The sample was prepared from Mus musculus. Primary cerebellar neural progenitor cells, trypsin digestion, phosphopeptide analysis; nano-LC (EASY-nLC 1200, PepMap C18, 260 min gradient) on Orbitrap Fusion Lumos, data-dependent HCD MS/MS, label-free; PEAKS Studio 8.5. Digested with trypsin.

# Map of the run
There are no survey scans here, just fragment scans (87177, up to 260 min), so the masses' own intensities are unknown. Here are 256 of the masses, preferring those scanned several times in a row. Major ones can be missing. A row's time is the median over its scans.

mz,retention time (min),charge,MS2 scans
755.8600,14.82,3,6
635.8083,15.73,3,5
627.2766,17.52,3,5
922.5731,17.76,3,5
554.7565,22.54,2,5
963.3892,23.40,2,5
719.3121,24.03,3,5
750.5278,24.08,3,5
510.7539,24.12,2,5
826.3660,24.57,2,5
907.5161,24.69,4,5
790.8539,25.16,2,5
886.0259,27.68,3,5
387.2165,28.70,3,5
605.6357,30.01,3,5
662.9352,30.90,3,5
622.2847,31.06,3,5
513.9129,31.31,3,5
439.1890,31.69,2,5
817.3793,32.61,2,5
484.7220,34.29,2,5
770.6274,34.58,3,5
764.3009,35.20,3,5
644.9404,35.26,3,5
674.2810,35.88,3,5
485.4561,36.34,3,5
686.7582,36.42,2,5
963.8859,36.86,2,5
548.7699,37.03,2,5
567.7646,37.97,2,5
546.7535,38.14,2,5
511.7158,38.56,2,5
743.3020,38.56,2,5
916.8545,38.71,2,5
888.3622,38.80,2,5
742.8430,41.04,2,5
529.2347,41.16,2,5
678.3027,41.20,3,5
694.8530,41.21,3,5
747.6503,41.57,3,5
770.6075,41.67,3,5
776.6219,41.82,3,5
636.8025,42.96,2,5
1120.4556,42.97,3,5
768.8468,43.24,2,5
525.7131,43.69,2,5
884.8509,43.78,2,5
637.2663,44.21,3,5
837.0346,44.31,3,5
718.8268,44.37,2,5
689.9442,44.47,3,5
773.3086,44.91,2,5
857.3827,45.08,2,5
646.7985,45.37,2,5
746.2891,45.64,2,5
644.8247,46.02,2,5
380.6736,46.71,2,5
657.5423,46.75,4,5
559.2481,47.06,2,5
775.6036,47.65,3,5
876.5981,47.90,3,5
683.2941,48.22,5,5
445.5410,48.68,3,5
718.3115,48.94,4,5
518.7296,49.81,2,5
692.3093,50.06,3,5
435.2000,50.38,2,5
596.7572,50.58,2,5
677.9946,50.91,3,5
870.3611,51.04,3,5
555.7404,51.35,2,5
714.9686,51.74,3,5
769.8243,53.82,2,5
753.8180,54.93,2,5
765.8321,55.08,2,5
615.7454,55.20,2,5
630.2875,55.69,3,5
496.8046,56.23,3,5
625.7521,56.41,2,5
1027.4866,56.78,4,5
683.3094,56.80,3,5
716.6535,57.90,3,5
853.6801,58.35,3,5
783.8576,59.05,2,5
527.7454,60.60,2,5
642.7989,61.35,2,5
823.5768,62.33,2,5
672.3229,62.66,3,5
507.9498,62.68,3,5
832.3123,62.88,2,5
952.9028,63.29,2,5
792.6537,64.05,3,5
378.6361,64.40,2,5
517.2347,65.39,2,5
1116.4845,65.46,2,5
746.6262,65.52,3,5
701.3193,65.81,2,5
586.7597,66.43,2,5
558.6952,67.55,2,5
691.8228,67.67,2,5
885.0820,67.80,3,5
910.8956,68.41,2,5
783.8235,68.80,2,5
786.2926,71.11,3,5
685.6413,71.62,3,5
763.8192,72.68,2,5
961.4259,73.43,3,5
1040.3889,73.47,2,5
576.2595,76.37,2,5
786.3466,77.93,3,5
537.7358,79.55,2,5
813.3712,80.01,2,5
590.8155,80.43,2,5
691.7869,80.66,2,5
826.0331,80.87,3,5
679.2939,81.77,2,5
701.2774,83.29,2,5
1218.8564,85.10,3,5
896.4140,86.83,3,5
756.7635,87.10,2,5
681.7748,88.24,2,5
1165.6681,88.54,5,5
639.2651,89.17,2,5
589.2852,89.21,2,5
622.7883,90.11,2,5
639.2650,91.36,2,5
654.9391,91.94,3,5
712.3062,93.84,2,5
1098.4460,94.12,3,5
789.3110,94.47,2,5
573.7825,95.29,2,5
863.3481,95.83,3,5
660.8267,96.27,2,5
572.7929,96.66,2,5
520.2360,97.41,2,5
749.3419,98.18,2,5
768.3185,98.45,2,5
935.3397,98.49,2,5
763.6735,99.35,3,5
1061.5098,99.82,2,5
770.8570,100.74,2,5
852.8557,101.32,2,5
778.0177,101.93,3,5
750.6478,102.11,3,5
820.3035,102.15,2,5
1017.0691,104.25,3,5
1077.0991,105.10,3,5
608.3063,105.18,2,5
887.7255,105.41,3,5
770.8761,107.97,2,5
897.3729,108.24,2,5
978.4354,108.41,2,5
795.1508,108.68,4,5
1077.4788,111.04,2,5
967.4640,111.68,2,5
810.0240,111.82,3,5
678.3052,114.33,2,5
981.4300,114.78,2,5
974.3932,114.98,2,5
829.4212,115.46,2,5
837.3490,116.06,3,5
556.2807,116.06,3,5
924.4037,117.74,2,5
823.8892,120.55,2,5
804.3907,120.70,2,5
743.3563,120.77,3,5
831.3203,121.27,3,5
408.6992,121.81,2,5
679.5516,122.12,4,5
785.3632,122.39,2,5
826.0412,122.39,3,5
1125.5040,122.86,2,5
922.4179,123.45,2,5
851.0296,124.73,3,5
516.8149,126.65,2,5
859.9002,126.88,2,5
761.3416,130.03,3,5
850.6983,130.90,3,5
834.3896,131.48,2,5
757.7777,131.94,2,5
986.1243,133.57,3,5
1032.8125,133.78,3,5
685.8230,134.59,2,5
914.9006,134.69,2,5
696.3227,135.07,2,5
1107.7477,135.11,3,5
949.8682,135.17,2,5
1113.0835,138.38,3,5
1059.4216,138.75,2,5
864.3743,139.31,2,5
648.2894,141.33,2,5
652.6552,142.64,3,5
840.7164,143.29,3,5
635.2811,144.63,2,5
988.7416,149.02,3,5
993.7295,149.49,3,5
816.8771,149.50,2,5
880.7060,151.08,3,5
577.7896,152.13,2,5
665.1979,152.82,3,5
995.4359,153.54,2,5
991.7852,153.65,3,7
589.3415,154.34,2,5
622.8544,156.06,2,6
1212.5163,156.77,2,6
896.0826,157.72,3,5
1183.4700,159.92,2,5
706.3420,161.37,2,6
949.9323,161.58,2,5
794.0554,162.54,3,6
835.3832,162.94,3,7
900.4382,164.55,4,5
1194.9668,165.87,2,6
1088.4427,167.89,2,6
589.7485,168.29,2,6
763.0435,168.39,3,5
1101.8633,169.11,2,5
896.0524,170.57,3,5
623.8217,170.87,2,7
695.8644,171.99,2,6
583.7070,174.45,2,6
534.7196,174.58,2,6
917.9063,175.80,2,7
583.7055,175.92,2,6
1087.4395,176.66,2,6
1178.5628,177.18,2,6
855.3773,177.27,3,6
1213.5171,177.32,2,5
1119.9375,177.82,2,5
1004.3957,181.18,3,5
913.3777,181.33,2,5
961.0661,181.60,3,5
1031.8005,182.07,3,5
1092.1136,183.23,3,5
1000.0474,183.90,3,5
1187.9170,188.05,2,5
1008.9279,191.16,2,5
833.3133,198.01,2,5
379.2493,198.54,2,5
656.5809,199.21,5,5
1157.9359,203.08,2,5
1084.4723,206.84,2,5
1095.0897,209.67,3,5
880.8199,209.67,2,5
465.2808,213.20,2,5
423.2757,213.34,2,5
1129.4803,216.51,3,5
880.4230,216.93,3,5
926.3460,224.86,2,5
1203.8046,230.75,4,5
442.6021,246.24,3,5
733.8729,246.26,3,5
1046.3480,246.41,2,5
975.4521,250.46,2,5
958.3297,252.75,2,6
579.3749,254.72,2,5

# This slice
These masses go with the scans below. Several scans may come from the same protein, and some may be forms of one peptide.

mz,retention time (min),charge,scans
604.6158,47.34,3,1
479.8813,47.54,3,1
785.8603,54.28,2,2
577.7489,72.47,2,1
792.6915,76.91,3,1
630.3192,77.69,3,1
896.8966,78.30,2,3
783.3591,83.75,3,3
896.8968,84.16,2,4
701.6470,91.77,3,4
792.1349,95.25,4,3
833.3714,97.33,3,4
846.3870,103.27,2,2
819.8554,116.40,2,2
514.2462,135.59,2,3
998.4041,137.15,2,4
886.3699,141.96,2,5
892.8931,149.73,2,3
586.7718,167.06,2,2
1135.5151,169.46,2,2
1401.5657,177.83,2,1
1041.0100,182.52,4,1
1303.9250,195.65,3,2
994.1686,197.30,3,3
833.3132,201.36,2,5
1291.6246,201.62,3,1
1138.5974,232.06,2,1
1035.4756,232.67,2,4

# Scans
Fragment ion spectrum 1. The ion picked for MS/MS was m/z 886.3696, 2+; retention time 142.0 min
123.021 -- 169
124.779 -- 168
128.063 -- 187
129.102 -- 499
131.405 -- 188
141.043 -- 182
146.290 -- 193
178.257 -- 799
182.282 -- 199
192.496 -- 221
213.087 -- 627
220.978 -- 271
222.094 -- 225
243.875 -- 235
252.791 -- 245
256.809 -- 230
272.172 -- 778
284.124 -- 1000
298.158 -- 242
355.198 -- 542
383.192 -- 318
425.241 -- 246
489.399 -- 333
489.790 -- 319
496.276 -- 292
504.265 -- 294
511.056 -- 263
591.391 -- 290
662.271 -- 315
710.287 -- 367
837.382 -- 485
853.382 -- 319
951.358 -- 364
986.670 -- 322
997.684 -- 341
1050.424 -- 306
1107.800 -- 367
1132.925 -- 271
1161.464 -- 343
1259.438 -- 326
What each peak is: 272.172 (y2 +PR), 710.287 (y6), 284.124 (b3 +APD), 383.192 (b4 +V), 496.276 (b5 +L), 951.358 (y9-98), 1050.424 (y10-98), 1259.438 (y11-17), 355.198 (a4), 837.382 (precursor-98(2+)), 425.241 (int PDVL)
Call: APDVLQVDGS[Phospho]PSSS[Phospho]PR, probability 80%; APDVLQVDGS[Phospho]PSS[Phospho]SPR, probability 5%

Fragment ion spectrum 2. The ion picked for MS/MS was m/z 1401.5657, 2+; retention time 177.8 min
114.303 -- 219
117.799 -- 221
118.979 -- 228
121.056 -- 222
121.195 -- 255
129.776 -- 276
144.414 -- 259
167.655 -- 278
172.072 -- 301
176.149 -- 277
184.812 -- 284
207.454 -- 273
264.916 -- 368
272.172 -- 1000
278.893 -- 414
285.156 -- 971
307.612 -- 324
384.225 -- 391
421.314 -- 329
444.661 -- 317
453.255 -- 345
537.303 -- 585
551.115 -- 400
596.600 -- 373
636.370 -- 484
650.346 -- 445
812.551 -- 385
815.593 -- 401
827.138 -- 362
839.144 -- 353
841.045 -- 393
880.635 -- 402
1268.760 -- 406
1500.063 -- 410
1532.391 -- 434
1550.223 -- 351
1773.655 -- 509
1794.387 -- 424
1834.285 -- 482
What each peak is: 272.172 (y2 +PR), 172.072 (b2 +GN), 285.156 (b3 +L), 384.225 (b4 +V), 1773.655 (y15-98), 537.303 (b6-17), 636.370 (b7-17)
Call: GNLVGLVDYPDDEEEDEEEESS[Phospho]PR, probability 55%

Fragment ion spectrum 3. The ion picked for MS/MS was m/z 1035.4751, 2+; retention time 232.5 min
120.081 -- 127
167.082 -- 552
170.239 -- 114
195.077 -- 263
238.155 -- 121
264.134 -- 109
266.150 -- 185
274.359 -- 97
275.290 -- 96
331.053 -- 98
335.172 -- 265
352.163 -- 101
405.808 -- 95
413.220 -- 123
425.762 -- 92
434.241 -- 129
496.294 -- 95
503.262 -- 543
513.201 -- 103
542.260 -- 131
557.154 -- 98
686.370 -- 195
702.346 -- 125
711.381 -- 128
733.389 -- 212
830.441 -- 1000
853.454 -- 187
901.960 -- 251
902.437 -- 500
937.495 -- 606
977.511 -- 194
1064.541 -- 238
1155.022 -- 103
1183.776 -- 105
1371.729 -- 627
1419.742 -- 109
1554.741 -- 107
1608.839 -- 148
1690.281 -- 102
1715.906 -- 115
What each peak is: 733.389 (y7), 830.441 (y8 +P), 977.511 (y9 +F), 1064.541 (y10 +S), 1371.729 (y13 +PPI), 686.370 (y13(2+)), 902.437 (y17(2+)), 1608.839 (y16-98), 853.454 (y17-98(2+)), 266.150 (b3-98), 434.241 (b5-98), 1554.741 (b15-98), 413.220 (int FPPA), 542.260 (int PPAFE), 120.081 (imm F)
Call: VS[Phospho]PPAS[Phospho]PPISFPPAFEAAK, probability 99%

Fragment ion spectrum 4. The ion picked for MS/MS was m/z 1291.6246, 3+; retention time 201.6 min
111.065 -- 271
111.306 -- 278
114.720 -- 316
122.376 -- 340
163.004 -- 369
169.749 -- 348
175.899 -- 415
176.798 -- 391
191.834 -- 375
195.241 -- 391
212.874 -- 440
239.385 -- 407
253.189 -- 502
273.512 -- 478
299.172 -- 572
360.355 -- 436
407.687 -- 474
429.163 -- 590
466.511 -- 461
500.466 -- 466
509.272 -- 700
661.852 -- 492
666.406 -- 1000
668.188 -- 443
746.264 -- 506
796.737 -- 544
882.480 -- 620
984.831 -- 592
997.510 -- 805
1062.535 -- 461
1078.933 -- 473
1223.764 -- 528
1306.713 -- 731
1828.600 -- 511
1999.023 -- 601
What each peak is: 666.406 (y5), 882.480 (y7 +TD), 997.510 (y8 +D), 1306.713 (y11 +PIV), 299.172 (b3 +GIQ), 509.272 (b5-17), 429.163 (int DPES)
Call: GIQNIDPESDPYVTPGSVLGGTTTS[Phospho]PIVDTDHQLLR, probability 35%; GIQNIDPESDPYVT[Phospho]PGSVLGGTTTSPIVDTDHQLLR, probability 5%

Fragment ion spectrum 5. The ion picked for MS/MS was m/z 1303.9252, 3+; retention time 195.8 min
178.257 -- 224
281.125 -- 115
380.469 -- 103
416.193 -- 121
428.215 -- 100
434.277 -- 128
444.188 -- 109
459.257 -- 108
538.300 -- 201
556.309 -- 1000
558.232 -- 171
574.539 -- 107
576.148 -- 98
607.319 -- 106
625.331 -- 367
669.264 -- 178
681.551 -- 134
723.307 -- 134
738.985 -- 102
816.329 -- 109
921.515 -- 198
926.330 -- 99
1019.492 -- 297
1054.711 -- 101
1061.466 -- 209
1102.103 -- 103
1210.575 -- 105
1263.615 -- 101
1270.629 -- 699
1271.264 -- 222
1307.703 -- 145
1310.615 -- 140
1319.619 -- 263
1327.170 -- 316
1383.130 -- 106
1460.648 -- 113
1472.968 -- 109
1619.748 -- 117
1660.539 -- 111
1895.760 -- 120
What each peak is: 459.257 (y4), 556.309 (y5 +P), 723.307 (y6 +S[Phospho]), 1019.492 (y9 +PAK), 1319.619 (y26(2+)), 538.300 (y5-18), 625.331 (y6-98), 921.515 (y9-98), 1307.703 (y12-98), 1270.629 (y26-98(2+)), 1310.615 (y26-18(2+)), 1327.170 (y27-98(2+)), 281.125 (b4-98), 444.188 (b5-98), 558.232 (b6-98), 1061.466 (b10-98), 1271.264 (precursor-98(3+))
Call: GGS[Phospho]PYNQFDIIPGDTLGGHTGPAGDSWLPAKS[Phospho]PPTNK, probability 90%

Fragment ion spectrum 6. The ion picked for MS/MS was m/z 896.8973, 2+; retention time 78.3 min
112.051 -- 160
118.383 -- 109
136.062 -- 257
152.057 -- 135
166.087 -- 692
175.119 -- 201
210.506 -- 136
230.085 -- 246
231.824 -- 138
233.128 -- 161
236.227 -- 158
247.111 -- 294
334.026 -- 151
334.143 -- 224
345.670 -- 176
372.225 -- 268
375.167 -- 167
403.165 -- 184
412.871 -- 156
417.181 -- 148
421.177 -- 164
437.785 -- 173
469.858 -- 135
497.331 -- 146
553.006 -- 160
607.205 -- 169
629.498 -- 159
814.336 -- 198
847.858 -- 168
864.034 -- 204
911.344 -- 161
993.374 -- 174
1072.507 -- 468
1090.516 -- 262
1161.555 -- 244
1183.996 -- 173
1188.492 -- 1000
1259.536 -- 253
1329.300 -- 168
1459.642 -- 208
What each peak is: 372.225 (y3 +PQK), 814.336 (y7), 1188.492 (y10 +PYN), 1259.536 (y11 +A), 1459.642 (y13 +SL), 247.111 (b2 +VM[Oxidation]), 334.143 (b3 +S), 421.177 (b4 +S), 911.344 (y8-17), 1090.516 (y10-98), 1161.555 (y11-98), 403.165 (b4-18), 375.167 (int PYN)
Call: VM[Oxidation]SSLAPYNSSTS[Phospho]PQK, probability 60%; VM[Oxidation]SSLAPYNSS[Phospho]TSPQK, probability 10%; VM[Oxidation]SSLAPYNS[Phospho]STSPQK, probability 10%; VM[Oxidation]SSLAPYNSST[Phospho]SPQK, probability 10%

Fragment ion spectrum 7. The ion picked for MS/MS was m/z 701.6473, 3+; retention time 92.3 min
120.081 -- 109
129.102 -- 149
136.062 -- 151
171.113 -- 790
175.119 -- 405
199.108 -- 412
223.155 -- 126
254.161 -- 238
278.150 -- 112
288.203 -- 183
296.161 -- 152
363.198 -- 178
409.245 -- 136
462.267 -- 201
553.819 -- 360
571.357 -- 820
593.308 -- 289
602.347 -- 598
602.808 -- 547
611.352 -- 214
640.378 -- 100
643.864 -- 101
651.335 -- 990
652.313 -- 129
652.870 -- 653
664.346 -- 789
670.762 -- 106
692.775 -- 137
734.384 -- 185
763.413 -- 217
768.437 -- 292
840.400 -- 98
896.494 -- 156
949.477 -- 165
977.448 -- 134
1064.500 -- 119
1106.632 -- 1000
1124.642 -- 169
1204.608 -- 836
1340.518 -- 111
What each peak is: 175.119 (y1 +R), 363.198 (y3 +TS), 462.267 (y4 +V), 593.308 (y5 +M), 664.346 (y6 +A), 763.413 (y7 +V), 949.477 (y9 +GE), 1064.500 (y10 +D), 254.161 (b2 +RP), 1340.518 (b12), 670.762 (b12(2+)), 840.400 (b8-98)
Call: RPAS[Phospho]PYGETDGEVAMVTSR, probability 90%; RPASPY[Phospho]GETDGEVAMVTSR, probability 5%

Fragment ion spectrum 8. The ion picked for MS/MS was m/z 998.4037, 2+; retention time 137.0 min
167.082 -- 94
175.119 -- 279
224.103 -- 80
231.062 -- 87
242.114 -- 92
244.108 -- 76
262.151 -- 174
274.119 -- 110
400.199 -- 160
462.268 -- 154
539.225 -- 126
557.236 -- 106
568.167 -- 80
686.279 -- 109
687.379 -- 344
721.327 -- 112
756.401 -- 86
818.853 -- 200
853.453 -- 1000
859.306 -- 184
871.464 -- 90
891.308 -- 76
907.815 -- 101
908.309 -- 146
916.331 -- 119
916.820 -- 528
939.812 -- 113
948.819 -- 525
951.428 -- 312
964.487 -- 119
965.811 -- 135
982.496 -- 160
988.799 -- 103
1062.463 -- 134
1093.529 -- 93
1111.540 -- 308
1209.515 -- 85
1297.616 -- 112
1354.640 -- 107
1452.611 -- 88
What each peak is: 175.119 (y1 +R), 262.151 (y2 +S), 462.268 (y4 +SI), 687.379 (y6 +PQ), 951.428 (y8 +PS[Phospho]), 1209.515 (y10 +EE), 1452.611 (y12 +GW), 818.853 (y14(2+) +PS), 231.062 (b2 +DD), 916.331 (b8), 756.401 (y7-98), 853.453 (y8-98), 982.496 (y9-98), 1062.463 (y9-18), 1111.540 (y10-98), 1297.616 (y11-98), 1354.640 (y12-98), 224.103 (int PSG-18), 242.114 (int PSG), 244.108 (int GW), 557.236 (int PSGWE), 686.279 (int PSGWEE)
Call: DDEPSGWEEPS[Phospho]PQSISR, probability 99%

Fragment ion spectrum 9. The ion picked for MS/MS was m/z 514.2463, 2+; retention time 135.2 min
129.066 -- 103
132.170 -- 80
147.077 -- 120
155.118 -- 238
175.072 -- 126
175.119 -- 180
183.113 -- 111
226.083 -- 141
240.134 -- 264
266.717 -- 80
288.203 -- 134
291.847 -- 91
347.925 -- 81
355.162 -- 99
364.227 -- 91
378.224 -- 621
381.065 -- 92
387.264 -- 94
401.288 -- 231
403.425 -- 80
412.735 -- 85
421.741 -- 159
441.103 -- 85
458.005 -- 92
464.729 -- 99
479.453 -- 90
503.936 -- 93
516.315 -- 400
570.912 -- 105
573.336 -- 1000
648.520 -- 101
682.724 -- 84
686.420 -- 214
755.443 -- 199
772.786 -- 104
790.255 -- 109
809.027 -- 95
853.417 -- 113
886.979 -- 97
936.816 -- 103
What each peak is: 175.119 (y1 +R), 288.203 (y2 +L), 401.288 (y3 +L), 516.315 (y4 +D), 573.336 (y5 +G), 686.420 (y6 +L), 853.417 (y7 +S[Phospho]), 175.072 (b2 +SS), 755.443 (y7-98), 378.224 (y7-98(2+)), 421.741 (y8-98(2+)), 147.077 (a2)
Call: SSS[Phospho]LGDLLR, probability 99%

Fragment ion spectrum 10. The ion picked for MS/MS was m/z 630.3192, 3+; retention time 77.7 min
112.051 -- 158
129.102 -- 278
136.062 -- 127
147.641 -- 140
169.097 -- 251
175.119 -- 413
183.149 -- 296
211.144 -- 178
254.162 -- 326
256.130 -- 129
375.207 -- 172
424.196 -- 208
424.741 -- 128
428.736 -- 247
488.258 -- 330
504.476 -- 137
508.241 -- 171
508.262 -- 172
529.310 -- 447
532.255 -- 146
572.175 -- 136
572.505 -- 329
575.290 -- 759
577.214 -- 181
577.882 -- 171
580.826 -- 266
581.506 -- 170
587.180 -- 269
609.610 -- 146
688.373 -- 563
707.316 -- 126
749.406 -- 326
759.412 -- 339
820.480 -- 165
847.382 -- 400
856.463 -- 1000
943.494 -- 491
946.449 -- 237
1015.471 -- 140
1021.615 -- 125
What each peak is: 175.119 (y1 +R), 488.258 (y5), 575.290 (y6 +S), 688.373 (y7 +L), 759.412 (y8 +A), 856.463 (y9 +P), 428.736 (y9(2+)), 943.494 (y10 +S), 254.162 (b2 +RP), 847.382 (b9), 424.196 (b9(2+)), 946.449 (b10 +V), 508.262 (b6-98), 749.406 (b9-98), 375.207 (b9-98(2+)), 424.741 (b10-98(2+)), 1015.471 (b11-18), 508.241 (b11-18(2+)), 169.097 (int PA), 256.130 (int SPA)
Call: RPAGGS[Phospho]LGAVSPALSGGQAR, probability 99%

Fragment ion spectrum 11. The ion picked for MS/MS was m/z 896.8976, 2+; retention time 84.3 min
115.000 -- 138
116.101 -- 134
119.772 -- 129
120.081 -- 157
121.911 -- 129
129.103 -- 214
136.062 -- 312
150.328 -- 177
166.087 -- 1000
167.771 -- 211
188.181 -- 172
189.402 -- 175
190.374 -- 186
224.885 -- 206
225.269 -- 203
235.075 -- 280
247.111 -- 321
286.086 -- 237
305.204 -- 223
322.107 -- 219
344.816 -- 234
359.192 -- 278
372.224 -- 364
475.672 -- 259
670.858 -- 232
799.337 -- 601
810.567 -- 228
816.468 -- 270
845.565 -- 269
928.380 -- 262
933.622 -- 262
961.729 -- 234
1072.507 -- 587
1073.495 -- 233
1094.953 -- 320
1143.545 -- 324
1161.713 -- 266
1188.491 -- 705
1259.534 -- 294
What each peak is: 372.224 (y3 +PQK), 928.380 (y8), 1188.491 (y10 +PY), 1259.534 (y11 +A), 247.111 (b2 +VM[Oxidation]), 129.103 (y1-18)
Call: VM[Oxidation]SSLAPYNSSTS[Phospho]PQK, probability 60%; VM[Oxidation]SSLAPYNSS[Phospho]TSPQK, probability 15%; VM[Oxidation]SSLAPYNS[Phospho]STSPQK, probability 5%; VM[Oxidation]SSLAPY[Phospho]NSSTSPQK, probability 5%

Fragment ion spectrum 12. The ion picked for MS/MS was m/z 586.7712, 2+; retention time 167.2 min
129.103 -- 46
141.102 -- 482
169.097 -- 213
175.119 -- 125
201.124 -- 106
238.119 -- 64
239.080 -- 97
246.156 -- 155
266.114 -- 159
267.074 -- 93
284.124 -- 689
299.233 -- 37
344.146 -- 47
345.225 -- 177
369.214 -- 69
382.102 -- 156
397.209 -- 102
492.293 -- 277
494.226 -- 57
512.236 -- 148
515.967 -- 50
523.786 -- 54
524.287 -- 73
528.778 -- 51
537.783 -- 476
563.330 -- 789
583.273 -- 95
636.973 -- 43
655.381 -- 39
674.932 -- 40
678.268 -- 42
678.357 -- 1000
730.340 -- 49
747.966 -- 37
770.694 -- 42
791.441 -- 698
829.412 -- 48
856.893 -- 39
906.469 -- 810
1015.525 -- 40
What each peak is: 175.119 (y1 +R), 246.156 (y2 +A), 345.225 (y3 +V), 492.293 (y4 +F), 563.330 (y5 +A), 678.357 (y6 +D), 791.441 (y7 +L), 906.469 (y8 +D), 267.074 (b2 +S[Phospho]V), 382.102 (b3 +D), 169.097 (b2-98), 284.124 (b3-98), 397.209 (b4-98), 512.236 (b5-98), 583.273 (b6-98), 730.340 (b7-98), 829.412 (b8-98), 239.080 (a2), 537.783 (precursor-98(2+)), 344.146 (int DLD)
Call: S[Phospho]VDLDAFVAR, probability 99%

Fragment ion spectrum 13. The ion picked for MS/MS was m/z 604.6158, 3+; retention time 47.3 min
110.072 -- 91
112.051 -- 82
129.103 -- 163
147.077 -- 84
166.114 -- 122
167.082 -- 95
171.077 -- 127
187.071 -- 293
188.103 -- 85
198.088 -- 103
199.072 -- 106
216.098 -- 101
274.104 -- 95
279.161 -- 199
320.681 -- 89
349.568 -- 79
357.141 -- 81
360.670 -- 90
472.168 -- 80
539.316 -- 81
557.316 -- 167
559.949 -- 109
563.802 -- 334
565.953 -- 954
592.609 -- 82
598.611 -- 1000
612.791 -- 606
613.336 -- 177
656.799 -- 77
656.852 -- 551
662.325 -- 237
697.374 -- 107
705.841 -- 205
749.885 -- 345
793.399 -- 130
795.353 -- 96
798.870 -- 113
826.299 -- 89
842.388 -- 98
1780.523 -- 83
What each peak is: 166.114 (y2(2+) +RR), 557.316 (y4 +PE), 279.161 (y4(2+)), 795.353 (y6 +GT[Phospho]), 612.791 (y11(2+)), 662.325 (y12(2+) +V), 705.841 (y13(2+) +S), 798.870 (y15(2+) +GE), 842.388 (y16(2+) +S), 216.098 (b2 +QS), 320.681 (y5-98(2+)), 697.374 (y6-98), 563.802 (y11-98(2+)), 613.336 (y12-98(2+)), 656.852 (y13-98(2+)), 749.885 (y15-98(2+)), 793.399 (y16-98(2+)), 198.088 (b2-18), 199.072 (b2-17), 472.168 (b5-17), 188.103 (a2), 598.611 (precursor-18(3+)), 187.071 (int GE), 274.104 (int SGE)
Call: QSGESVSSAALGT[Phospho]PERR, probability 98%

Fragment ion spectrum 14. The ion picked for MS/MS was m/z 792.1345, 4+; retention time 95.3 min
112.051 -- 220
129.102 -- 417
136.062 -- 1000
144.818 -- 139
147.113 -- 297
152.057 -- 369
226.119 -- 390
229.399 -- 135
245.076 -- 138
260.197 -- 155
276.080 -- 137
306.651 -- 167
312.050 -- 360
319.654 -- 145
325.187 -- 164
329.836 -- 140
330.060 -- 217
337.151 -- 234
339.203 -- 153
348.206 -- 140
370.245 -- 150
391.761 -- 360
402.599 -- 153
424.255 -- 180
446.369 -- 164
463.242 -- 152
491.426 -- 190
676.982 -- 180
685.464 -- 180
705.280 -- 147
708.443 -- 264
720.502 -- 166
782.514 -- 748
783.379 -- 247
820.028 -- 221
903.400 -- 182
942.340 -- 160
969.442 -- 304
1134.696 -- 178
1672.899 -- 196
What each peak is: 147.113 (y1 +K), 260.197 (y2 +L), 685.464 (y6), 782.514 (y7 +P), 391.761 (y7(2+)), 820.028 (y21(3+)), 370.245 (b3 +KIQ), 708.443 (b6 +PQL), 903.400 (b23(3+)), 969.442 (b25(3+) +VV), 129.102 (y1-18), 325.187 (int PQV), 339.203 (int IQP), 424.255 (int PQVV)
Call: KIQPQLPDEDGNHS[Phospho]DKEDEQPQVVVLK, probability 90%

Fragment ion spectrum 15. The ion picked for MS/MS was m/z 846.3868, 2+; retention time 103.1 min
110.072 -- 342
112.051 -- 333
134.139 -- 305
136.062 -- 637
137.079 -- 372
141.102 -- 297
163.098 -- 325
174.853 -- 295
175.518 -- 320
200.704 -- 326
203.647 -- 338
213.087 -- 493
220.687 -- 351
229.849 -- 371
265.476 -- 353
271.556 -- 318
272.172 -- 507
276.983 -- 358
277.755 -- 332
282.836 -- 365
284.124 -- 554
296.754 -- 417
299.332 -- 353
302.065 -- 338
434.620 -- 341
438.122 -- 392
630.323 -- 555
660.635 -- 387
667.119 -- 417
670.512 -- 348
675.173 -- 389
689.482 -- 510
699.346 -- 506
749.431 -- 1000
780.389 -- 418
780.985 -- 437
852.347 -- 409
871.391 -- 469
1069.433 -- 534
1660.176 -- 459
What each peak is: 272.172 (y2 +PR), 630.323 (y6), 284.124 (b3 +APD), 699.346 (y7-98), 871.391 (y9-98), 141.102 (a2)
Call: APDVLQVDGS[Phospho]PSSSPR, probability 90%

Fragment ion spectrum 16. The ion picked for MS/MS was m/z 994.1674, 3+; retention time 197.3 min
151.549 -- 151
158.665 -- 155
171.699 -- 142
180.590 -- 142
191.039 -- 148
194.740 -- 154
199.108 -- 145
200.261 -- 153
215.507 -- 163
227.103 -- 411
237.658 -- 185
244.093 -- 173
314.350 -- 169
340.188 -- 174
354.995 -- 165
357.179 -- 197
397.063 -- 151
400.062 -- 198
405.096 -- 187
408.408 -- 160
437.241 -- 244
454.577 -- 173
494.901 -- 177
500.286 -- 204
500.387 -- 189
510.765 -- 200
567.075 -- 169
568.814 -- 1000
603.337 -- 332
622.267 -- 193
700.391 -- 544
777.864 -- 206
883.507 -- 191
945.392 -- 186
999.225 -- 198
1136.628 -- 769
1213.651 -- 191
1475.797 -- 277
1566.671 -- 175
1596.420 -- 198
What each peak is: 603.337 (y5), 700.391 (y6 +P), 1136.628 (y10), 568.814 (y10(2+)), 1475.797 (y13 +PEI), 244.093 (b2 +NE), 357.179 (b3 +L), 340.188 (int PEI), 437.241 (int PEIP)
Call: NELSNS[Phospho]ILSLQPEPEIPPELPPPRPH, probability 25%; NELSNSILS[Phospho]LQPEPEIPPELPPPRPH, probability 20%; NELS[Phospho]NSILSLQPEPEIPPELPPPRPH, probability 15%

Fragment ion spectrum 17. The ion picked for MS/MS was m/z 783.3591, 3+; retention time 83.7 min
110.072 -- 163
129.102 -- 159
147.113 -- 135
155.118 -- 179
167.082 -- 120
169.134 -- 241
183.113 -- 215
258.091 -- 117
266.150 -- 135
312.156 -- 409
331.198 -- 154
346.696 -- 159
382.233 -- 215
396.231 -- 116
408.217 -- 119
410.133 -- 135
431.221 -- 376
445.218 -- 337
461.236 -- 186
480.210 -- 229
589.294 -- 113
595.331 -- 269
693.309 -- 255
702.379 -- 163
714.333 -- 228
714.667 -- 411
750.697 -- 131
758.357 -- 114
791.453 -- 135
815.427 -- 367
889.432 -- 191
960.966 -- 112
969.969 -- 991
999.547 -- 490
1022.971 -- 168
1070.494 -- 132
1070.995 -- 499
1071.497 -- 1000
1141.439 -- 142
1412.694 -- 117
What each peak is: 147.113 (y1 +K), 331.198 (y3 +PS), 815.427 (y8), 408.217 (y8(2+)), 1412.694 (y15), 969.969 (y20(2+)), 410.133 (b3 +S[Phospho]LE), 129.102 (y1-18), 960.966 (y20-18(2+)), 183.113 (b2-98), 312.156 (b3-98), 750.697 (precursor-98(3+)), 110.072 (imm H)
Call: S[Phospho]LEPSENVHGAGGAFPASQTPSK, probability 90%

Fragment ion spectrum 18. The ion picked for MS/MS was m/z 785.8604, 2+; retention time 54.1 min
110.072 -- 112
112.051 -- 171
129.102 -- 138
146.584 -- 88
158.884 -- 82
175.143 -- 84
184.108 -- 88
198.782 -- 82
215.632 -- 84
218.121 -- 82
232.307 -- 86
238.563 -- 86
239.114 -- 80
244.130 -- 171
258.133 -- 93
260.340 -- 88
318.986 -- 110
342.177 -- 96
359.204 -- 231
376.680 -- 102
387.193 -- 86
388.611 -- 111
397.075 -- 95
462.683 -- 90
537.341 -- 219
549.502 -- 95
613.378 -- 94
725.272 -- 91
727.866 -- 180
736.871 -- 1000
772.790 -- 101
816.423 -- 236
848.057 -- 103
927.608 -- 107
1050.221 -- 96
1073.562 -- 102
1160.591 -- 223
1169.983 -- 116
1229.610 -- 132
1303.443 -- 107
What each peak is: 359.204 (y3 +PSR), 816.423 (y7), 1073.562 (y10 +GSI), 1160.591 (y11 +S), 244.130 (b2 +KD), 342.177 (y3-17), 1229.610 (y12-98), 736.871 (precursor-98(2+))
Call: KDS[Phospho]SGSISEQLPSR, probability 85%; KDSS[Phospho]GSISEQLPSR, probability 5%

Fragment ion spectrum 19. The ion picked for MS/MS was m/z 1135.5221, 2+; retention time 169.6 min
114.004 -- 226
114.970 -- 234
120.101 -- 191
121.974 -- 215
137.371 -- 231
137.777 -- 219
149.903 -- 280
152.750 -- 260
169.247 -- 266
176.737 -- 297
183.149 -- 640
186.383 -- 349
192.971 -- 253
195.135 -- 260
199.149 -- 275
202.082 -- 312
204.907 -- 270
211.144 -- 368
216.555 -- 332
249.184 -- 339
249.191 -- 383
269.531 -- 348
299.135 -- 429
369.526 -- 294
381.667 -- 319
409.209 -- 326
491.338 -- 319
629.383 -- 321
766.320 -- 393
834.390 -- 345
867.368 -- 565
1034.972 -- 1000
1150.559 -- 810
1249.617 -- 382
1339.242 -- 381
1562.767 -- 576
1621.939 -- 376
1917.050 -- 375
What each peak is: 766.320 (y7), 867.368 (y8 +T), 1150.559 (y11 +GLI), 1249.617 (y12 +V), 1562.767 (y15 +PDT), 1034.972 (y19(2+)), 202.082 (b2 +SN), 299.135 (b3 +P)
Call: SNPLES[Phospho]PDTVGLITSESSDNK, probability 85%

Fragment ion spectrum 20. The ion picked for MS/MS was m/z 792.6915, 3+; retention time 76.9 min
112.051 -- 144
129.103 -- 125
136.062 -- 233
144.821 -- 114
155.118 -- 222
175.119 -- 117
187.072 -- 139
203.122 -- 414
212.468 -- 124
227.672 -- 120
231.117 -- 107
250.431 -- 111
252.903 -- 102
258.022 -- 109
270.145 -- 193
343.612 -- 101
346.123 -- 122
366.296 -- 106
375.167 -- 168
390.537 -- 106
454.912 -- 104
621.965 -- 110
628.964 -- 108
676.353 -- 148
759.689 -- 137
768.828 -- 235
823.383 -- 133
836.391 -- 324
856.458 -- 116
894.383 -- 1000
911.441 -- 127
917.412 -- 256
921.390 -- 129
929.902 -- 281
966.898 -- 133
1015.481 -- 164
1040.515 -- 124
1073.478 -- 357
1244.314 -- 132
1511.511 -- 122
What each peak is: 175.119 (y1 +R), 894.383 (y16(2+)), 929.902 (y17(2+) +A), 1073.478 (y20(2+) +SSL), 231.117 (b2 +VM), 1040.515 (y10-98), 921.390 (y17-17(2+)), 203.122 (a2), 375.167 (int PYN)
Call: VMSSLAPYNSSTS[Phospho]PQKAEEGGR, probability 55%

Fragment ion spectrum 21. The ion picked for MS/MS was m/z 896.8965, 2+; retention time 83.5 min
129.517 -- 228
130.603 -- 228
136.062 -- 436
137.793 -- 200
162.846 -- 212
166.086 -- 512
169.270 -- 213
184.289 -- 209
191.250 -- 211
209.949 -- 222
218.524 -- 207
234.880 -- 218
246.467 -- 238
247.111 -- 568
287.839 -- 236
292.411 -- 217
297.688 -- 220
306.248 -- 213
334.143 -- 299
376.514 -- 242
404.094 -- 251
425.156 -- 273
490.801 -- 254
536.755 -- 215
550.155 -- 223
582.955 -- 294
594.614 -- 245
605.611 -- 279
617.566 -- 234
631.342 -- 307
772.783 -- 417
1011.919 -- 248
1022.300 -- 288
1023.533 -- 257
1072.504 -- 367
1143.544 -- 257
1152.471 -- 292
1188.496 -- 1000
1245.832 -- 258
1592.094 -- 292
What each peak is: 1188.496 (y10), 247.111 (b2 +VM[Oxidation]), 334.143 (b3 +S)
Call: VM[Oxidation]SSLAPYNSSTS[Phospho]PQK, probability 30%; VM[Oxidation]SSLAPY[Phospho]NSSTSPQK, probability 10%; VM[Oxidation]SSLAPYNSS[Phospho]TSPQK, probability 5%; VM[Oxidation]SSLAPYNSST[Phospho]SPQK, probability 5%

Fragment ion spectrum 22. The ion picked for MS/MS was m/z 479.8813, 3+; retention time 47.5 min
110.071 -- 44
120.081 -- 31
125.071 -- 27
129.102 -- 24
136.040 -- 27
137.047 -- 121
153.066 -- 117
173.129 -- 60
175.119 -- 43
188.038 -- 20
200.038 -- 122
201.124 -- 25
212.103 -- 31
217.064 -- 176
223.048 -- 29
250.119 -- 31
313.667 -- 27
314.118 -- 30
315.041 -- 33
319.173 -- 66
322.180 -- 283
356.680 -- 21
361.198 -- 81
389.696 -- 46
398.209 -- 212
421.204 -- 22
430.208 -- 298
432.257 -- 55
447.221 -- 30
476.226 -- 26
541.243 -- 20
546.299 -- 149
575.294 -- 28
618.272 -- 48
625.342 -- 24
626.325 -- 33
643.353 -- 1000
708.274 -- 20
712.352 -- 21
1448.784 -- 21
What each peak is: 175.119 (y1 +R), 361.198 (y2 +W), 476.226 (y3 +D), 575.294 (y4 +V), 712.352 (y5 +H), 356.680 (y5(2+)), 708.274 (b6-18), 447.221 (precursor-98(3+)), 110.071 (imm H)
Call: S[Phospho]RSDVTHVDWR, probability 65%; SRS[Phospho]DVTHVDWR, probability 15%; SRSDVT[Phospho]HVDWR, probability 5%

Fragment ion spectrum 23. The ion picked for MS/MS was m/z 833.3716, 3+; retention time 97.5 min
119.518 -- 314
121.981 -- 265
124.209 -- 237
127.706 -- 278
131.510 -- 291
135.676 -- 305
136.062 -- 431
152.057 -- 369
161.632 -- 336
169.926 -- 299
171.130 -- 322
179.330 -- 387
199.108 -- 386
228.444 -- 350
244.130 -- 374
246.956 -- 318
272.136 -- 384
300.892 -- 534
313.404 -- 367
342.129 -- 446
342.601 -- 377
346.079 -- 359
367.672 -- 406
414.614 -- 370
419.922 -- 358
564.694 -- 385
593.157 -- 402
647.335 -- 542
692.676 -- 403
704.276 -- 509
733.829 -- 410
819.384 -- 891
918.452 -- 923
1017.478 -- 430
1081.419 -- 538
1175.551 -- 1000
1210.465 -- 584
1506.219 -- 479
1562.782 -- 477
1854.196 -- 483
What each peak is: 647.335 (y6), 819.384 (y8 +GD), 918.452 (y9 +V), 1175.551 (y12 +GAE), 272.136 (b2 +RD), 1081.419 (b9), 1210.465 (b10 +E), 342.129 (int PED)
Call: RDSLTS[Phospho]PEDELGAEVGDEAGDKK, probability 60%; RDSLT[Phospho]SPEDELGAEVGDEAGDKK, probability 20%; RDS[Phospho]LTSPEDELGAEVGDEAGDKK, probability 10%

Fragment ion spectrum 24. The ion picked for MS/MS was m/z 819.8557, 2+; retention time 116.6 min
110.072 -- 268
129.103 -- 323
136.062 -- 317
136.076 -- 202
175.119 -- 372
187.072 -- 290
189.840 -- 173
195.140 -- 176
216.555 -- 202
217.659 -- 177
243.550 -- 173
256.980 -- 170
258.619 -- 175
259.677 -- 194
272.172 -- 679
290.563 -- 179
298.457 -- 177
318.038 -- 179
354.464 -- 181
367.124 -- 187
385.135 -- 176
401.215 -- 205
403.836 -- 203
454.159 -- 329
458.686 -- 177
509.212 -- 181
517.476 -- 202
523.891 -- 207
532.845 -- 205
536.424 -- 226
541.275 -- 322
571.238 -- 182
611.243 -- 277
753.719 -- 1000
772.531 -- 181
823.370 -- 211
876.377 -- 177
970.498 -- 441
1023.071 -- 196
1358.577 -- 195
What each peak is: 175.119 (y1 +R), 401.215 (y3 +PE), 823.370 (y7), 385.135 (b4), 571.238 (b6 +SV), 541.275 (y5-98), 970.498 (y10-98), 367.124 (b4-18), 454.159 (b5-18)
Call: [Gln->pyro-Glu]-QSGESVSSAALGT[Phospho]PER, probability 90%

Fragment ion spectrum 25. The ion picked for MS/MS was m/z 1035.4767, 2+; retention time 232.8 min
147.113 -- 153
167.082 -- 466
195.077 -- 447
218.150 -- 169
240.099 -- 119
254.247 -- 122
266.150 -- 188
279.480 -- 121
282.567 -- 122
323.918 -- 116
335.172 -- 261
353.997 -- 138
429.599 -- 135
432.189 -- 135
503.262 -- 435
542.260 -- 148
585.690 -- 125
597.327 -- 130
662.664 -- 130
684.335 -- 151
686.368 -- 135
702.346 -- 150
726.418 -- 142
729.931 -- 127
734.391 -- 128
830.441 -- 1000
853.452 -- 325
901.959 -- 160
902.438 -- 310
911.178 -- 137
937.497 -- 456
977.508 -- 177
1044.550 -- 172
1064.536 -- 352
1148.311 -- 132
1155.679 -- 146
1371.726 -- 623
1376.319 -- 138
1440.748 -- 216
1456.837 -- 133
Same precursor as scan 3 and at about the same time. The peaks in common include that scan's y8, y9, y10, y13, y13(2+) and y17(2+).
What each peak is: 147.113 (y1 +K), 218.150 (y2 +A), 830.441 (y8), 977.508 (y9 +F), 1064.536 (y10 +S), 1371.726 (y13 +PPI), 686.368 (y13(2+)), 902.438 (y17(2+)), 1440.748 (y14-98), 853.452 (y17-98(2+)), 266.150 (b3-98), 542.260 (int PPAFE)
Call: VS[Phospho]PPAS[Phospho]PPISFPPAFEAAK, probability 99%

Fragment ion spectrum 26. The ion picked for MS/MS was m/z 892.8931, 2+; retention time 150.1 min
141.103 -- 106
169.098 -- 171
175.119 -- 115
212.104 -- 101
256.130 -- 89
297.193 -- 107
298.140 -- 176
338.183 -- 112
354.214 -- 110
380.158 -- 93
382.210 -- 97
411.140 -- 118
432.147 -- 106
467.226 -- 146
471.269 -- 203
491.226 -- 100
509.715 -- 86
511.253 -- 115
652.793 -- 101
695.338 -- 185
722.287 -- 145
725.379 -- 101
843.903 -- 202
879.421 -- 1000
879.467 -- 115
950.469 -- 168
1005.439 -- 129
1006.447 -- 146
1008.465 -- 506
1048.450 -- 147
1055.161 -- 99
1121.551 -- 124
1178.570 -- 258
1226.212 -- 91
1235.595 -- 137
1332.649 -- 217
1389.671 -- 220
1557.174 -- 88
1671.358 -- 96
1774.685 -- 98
What each peak is: 175.119 (y1 +R), 338.183 (y2 +Y), 467.226 (y3 +E), 695.338 (y5 +LD), 879.421 (y7 +PS), 1008.465 (y8 +E), 1121.551 (y9 +L), 1178.570 (y10 +G), 1235.595 (y11 +G), 1332.649 (y12 +P), 1389.671 (y13 +G), 169.098 (b2-98), 298.140 (b3-98), 843.903 (precursor-98(2+)), 212.104 (int GPG)
Call: S[Phospho]VEGPGGLEPSLDEYR, probability 99%

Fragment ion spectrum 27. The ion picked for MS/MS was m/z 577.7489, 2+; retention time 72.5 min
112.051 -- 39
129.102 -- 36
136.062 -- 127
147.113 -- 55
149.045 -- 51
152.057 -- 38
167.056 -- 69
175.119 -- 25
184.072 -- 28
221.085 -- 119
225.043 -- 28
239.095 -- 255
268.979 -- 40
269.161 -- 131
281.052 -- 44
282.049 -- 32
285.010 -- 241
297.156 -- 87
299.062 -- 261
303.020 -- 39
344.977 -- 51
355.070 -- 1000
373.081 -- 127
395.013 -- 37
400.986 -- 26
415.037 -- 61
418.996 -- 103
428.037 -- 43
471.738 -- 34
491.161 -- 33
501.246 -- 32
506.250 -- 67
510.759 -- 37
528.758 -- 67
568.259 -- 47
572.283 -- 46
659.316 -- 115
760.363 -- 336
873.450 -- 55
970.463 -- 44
What each peak is: 175.119 (y1 +R), 501.246 (y3 +YY), 572.283 (y4 +A), 659.316 (y5 +S), 760.363 (y6 +T), 873.450 (y7 +I), 282.049 (b2 +NS[Phospho]), 471.738 (y8-98(2+)), 184.072 (b2-98), 297.156 (b3-98), 528.758 (precursor-98(2+))
Call: NS[Phospho]ITSAYYR, probability 99%

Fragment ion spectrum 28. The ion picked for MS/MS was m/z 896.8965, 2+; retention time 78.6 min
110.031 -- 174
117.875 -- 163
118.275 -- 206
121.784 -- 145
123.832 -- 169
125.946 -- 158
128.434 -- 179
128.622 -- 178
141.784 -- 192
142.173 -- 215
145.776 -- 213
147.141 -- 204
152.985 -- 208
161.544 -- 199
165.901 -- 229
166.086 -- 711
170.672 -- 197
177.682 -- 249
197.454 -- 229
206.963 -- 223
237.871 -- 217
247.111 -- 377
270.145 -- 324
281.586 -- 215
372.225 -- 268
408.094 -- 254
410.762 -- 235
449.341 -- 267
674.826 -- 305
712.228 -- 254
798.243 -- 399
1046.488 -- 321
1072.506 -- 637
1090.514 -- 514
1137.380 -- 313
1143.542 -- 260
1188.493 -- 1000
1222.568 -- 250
What each peak is: 372.225 (y3 +PQK), 1188.493 (y10), 247.111 (b2 +VM[Oxidation]), 1090.514 (y10-98), 270.145 (b3-64)
Call: VM[Oxidation]SSLAPYNSSTS[Phospho]PQK, probability 40%; VM[Oxidation]SSLAPYNSS[Phospho]TSPQK, probability 10%; VM[Oxidation]SSLAPYNS[Phospho]STSPQK, probability 5%; VM[Oxidation]SSLAPYNSST[Phospho]SPQK, probability 5%

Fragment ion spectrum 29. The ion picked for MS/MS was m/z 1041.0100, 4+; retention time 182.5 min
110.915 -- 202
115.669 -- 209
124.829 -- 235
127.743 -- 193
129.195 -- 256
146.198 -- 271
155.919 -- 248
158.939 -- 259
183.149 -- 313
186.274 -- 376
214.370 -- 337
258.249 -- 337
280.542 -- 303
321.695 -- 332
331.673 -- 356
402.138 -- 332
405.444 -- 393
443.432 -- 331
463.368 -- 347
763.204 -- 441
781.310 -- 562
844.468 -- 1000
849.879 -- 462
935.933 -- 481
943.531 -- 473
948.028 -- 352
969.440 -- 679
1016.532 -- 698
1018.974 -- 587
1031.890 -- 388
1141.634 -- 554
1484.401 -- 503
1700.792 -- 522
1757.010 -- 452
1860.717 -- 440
What each peak is: 844.468 (y7), 943.531 (y8 +V), 1141.634 (y10 +PT), 781.310 (b6), 849.879 (b16(2+)), 969.440 (b19-18(2+)), 1018.974 (b20-18(2+))
Call: EHQEQEPELGGAHAANVASVPIATY[Phospho]GPVSPTVSFQPLPR, probability 40%; EHQEQEPELGGAHAANVAS[Phospho]VPIATYGPVSPTVSFQPLPR, probability 15%

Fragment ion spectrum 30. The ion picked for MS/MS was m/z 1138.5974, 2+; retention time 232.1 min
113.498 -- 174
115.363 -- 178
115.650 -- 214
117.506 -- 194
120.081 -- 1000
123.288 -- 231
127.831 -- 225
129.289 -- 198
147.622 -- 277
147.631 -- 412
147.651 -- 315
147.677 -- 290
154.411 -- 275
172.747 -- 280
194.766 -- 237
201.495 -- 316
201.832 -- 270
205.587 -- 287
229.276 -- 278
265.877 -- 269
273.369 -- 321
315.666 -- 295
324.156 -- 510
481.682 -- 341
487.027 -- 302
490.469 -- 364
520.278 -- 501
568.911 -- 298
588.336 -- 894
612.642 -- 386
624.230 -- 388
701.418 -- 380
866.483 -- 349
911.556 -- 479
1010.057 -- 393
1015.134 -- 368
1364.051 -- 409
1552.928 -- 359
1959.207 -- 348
What each peak is: 588.336 (y6), 701.418 (y7 +L), 911.556 (y9 +PI)
Call: EEPPEPVPS[Phospho]PIIPILPSISGK, probability 60%

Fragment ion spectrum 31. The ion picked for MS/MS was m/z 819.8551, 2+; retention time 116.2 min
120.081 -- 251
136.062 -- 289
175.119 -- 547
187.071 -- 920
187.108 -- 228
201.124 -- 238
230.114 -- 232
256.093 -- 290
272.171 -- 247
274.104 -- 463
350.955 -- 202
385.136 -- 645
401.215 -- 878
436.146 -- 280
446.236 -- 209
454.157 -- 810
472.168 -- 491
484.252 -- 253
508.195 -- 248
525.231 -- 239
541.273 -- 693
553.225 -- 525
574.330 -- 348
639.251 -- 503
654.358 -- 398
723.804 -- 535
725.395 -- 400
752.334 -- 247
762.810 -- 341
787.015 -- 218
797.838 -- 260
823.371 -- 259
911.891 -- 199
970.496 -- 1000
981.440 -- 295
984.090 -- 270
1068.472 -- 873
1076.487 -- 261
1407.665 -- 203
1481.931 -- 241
Same precursor as scan 24 and at about the same time. Shared peaks include that scan's b4, y1, y3 and y7.
What each peak is: 175.119 (y1 +R), 401.215 (y3 +PE), 639.251 (y5 +GT[Phospho]), 752.334 (y6 +L), 823.371 (y7 +A), 981.440 (y9 +SA), 1068.472 (y10 +S), 256.093 (b3 +[Gln->pyro-Glu]-QSG), 385.136 (b4 +E), 472.168 (b5 +S), 484.252 (y4-98), 541.273 (y5-98), 654.358 (y6-98), 725.395 (y7-98), 970.496 (y10-98), 454.157 (b5-18), 553.225 (b6-18), 187.071 (int GE), 187.108 (int SV), 230.114 (int SAA), 274.104 (int SGE)
Call: [Gln->pyro-Glu]-QSGESVSSAALGT[Phospho]PER, probability 99%

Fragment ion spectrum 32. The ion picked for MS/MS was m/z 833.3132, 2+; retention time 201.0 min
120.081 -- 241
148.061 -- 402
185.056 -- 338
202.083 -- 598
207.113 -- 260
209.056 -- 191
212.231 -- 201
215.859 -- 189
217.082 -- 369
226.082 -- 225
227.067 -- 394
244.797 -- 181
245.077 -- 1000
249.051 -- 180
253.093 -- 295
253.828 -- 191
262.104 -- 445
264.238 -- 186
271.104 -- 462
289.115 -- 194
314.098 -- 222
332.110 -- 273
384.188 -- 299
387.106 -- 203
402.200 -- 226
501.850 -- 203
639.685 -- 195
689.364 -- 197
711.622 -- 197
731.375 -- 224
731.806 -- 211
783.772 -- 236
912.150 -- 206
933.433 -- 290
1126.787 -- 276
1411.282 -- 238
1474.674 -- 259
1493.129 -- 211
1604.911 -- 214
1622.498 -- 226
What each peak is: 148.061 (y1 +E), 262.104 (y2 +N), 202.083 (b2 +NS), 289.115 (b3 +S), 402.200 (b4 +L), 245.077 (y2-17), 185.056 (b2-17), 271.104 (b3-18), 384.188 (b4-18), 731.375 (b7-98), 933.433 (b9-98), 217.082 (int SE), 314.098 (int DSE-18), 332.110 (int DSE), 120.081 (imm F)
Call: NSSLLS[Phospho]FDSEDENE, probability 80%; NSSLLSFDS[Phospho]EDENE, probability 20%

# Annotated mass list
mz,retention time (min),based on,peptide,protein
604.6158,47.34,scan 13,QSGESVSSAALGT[Phospho]PERR,Sox5
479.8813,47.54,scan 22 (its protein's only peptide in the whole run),S[Phospho]RSDVTHVDWR (site uncertain),Plekhm3 (rests on one peptide)
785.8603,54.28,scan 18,KDS[Phospho]SGSISEQLPSR (site uncertain),Kmt2c
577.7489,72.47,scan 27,NS[Phospho]ITSAYYR,Rab12
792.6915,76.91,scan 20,VMSSLAPYNSSTS[Phospho]PQKAEEGGR (uncertain),"Sox5, if the peptide is right"
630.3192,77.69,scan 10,RPAGGS[Phospho]LGAVSPALSGGQAR,Rab12
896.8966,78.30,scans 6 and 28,VM[Oxidation]SSLAPYNSSTS[Phospho]PQK (site uncertain),Sox5
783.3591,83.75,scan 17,S[Phospho]LEPSENVHGAGGAFPASQTPSK,Src
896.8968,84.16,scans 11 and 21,VM[Oxidation]SSLAPYNSSTS[Phospho]PQK (site uncertain),Sox5
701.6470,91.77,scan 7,RPAS[Phospho]PYGETDGEVAMVTSR (site uncertain),Sox5
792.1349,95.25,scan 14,KIQPQLPDEDGNHS[Phospho]DKEDEQPQVVVLK,Uncharacterized protein KIAA1143 homolog (Q8K039)
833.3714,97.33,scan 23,RDSLTS[Phospho]PEDELGAEVGDEAGDKK (site uncertain),Fam171a2
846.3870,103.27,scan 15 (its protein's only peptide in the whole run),APDVLQVDGS[Phospho]PSSSPR,Cux1 (rests on one peptide)
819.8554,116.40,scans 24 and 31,[Gln->pyro-Glu]-QSGESVSSAALGT[Phospho]PER,Sox5
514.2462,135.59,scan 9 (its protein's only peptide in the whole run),SSS[Phospho]LGDLLR,Plekho2 (rests on one peptide)
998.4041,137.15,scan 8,DDEPSGWEEPS[Phospho]PQSISR,Tnrc6b
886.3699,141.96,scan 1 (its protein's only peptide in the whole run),APDVLQVDGS[Phospho]PSSS[Phospho]PR (site uncertain),Cux1 (rests on one peptide)
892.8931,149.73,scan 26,S[Phospho]VEGPGGLEPSLDEYR,Fam171a2
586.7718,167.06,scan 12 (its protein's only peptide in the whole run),S[Phospho]VDLDAFVAR,Cd2ap (rests on one peptide)
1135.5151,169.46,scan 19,SNPLES[Phospho]PDTVGLITSESSDNK,Kmt2c
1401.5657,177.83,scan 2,GNLVGLVDYPDDEEEDEEEESS[Phospho]PR (uncertain),"Ppp4r3b, if the peptide is right"
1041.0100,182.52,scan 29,EHQEQEPELGGAHAANVASVPIATY[Phospho]GPVSPTVSFQPLPR (only a guess),"Mavs, if the peptide is right"
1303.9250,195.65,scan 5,GGS[Phospho]PYNQFDIIPGDTLGGHTGPAGDSWLPAKS[Phospho]PPTNK,Tnrc6b
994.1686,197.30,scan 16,NELSNS[Phospho]ILSLQPEPEIPPELPPPRPH (only a guess),"Rab12, if the peptide is right"
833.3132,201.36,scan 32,NSSLLS[Phospho]FDSEDENE (site uncertain),Uncharacterized protein KIAA1143 homolog (Q8K039)
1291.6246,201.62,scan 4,GIQNIDPESDPYVTPGSVLGGTTTS[Phospho]PIVDTDHQLLR (only a guess),"Tnrc6b, if the peptide is right"
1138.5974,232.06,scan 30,EEPPEPVPS[Phospho]PIIPILPSISGK (uncertain),"Kmt2c, if the peptide is right"
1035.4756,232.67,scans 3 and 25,VS[Phospho]PPAS[Phospho]PPISFPPAFEAAK,Kmt2c

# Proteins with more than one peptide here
- Scans 3, 18, 19 and 25: 3 peptides of Histone-lysine N-methyltransferase 2C (Kmt2c, Q8BRH4). These scans cover residues 588-608, 1298-1311 and 4291-4309 of its 4903 residues. Scan 30 may belong here too.
- Scans 5 and 8: 2 peptides of Trinucleotide repeat-containing gene 6B protein (Tnrc6b, Q8BKI2). These scans cover residues 903-919 and 1407-1443 of its 1810 residues. Scan 4 may belong here too.
- Scans 6, 7, 11, 13, 24 and 31: 4 peptides of SRY (sex determining region Y)-box 5 (Sox5, B2KFM9). These scans cover residues 18-36, 97-112 and 119-135 of its 763 residues. Scans 20, 21 and 28 may belong here too.
- Scans 10 and 27: 2 peptides of Ras-related protein Rab-12 (Rab12, P35283). These scans cover residues 10-29 and 104-112 of its 243 residues. Scan 16 may belong here too.
- Scans 14 and 32: 2 peptides of Uncharacterized protein KIAA1143 homolog (Q8K039). These scans cover residues 37-63 and 142-155 of its 155 residues.
- Scans 23 and 26: 2 peptides of Protein FAM171A2 (Fam171a2, A2A699). These scans cover residues 445-460 and 783-805 of its 822 residues.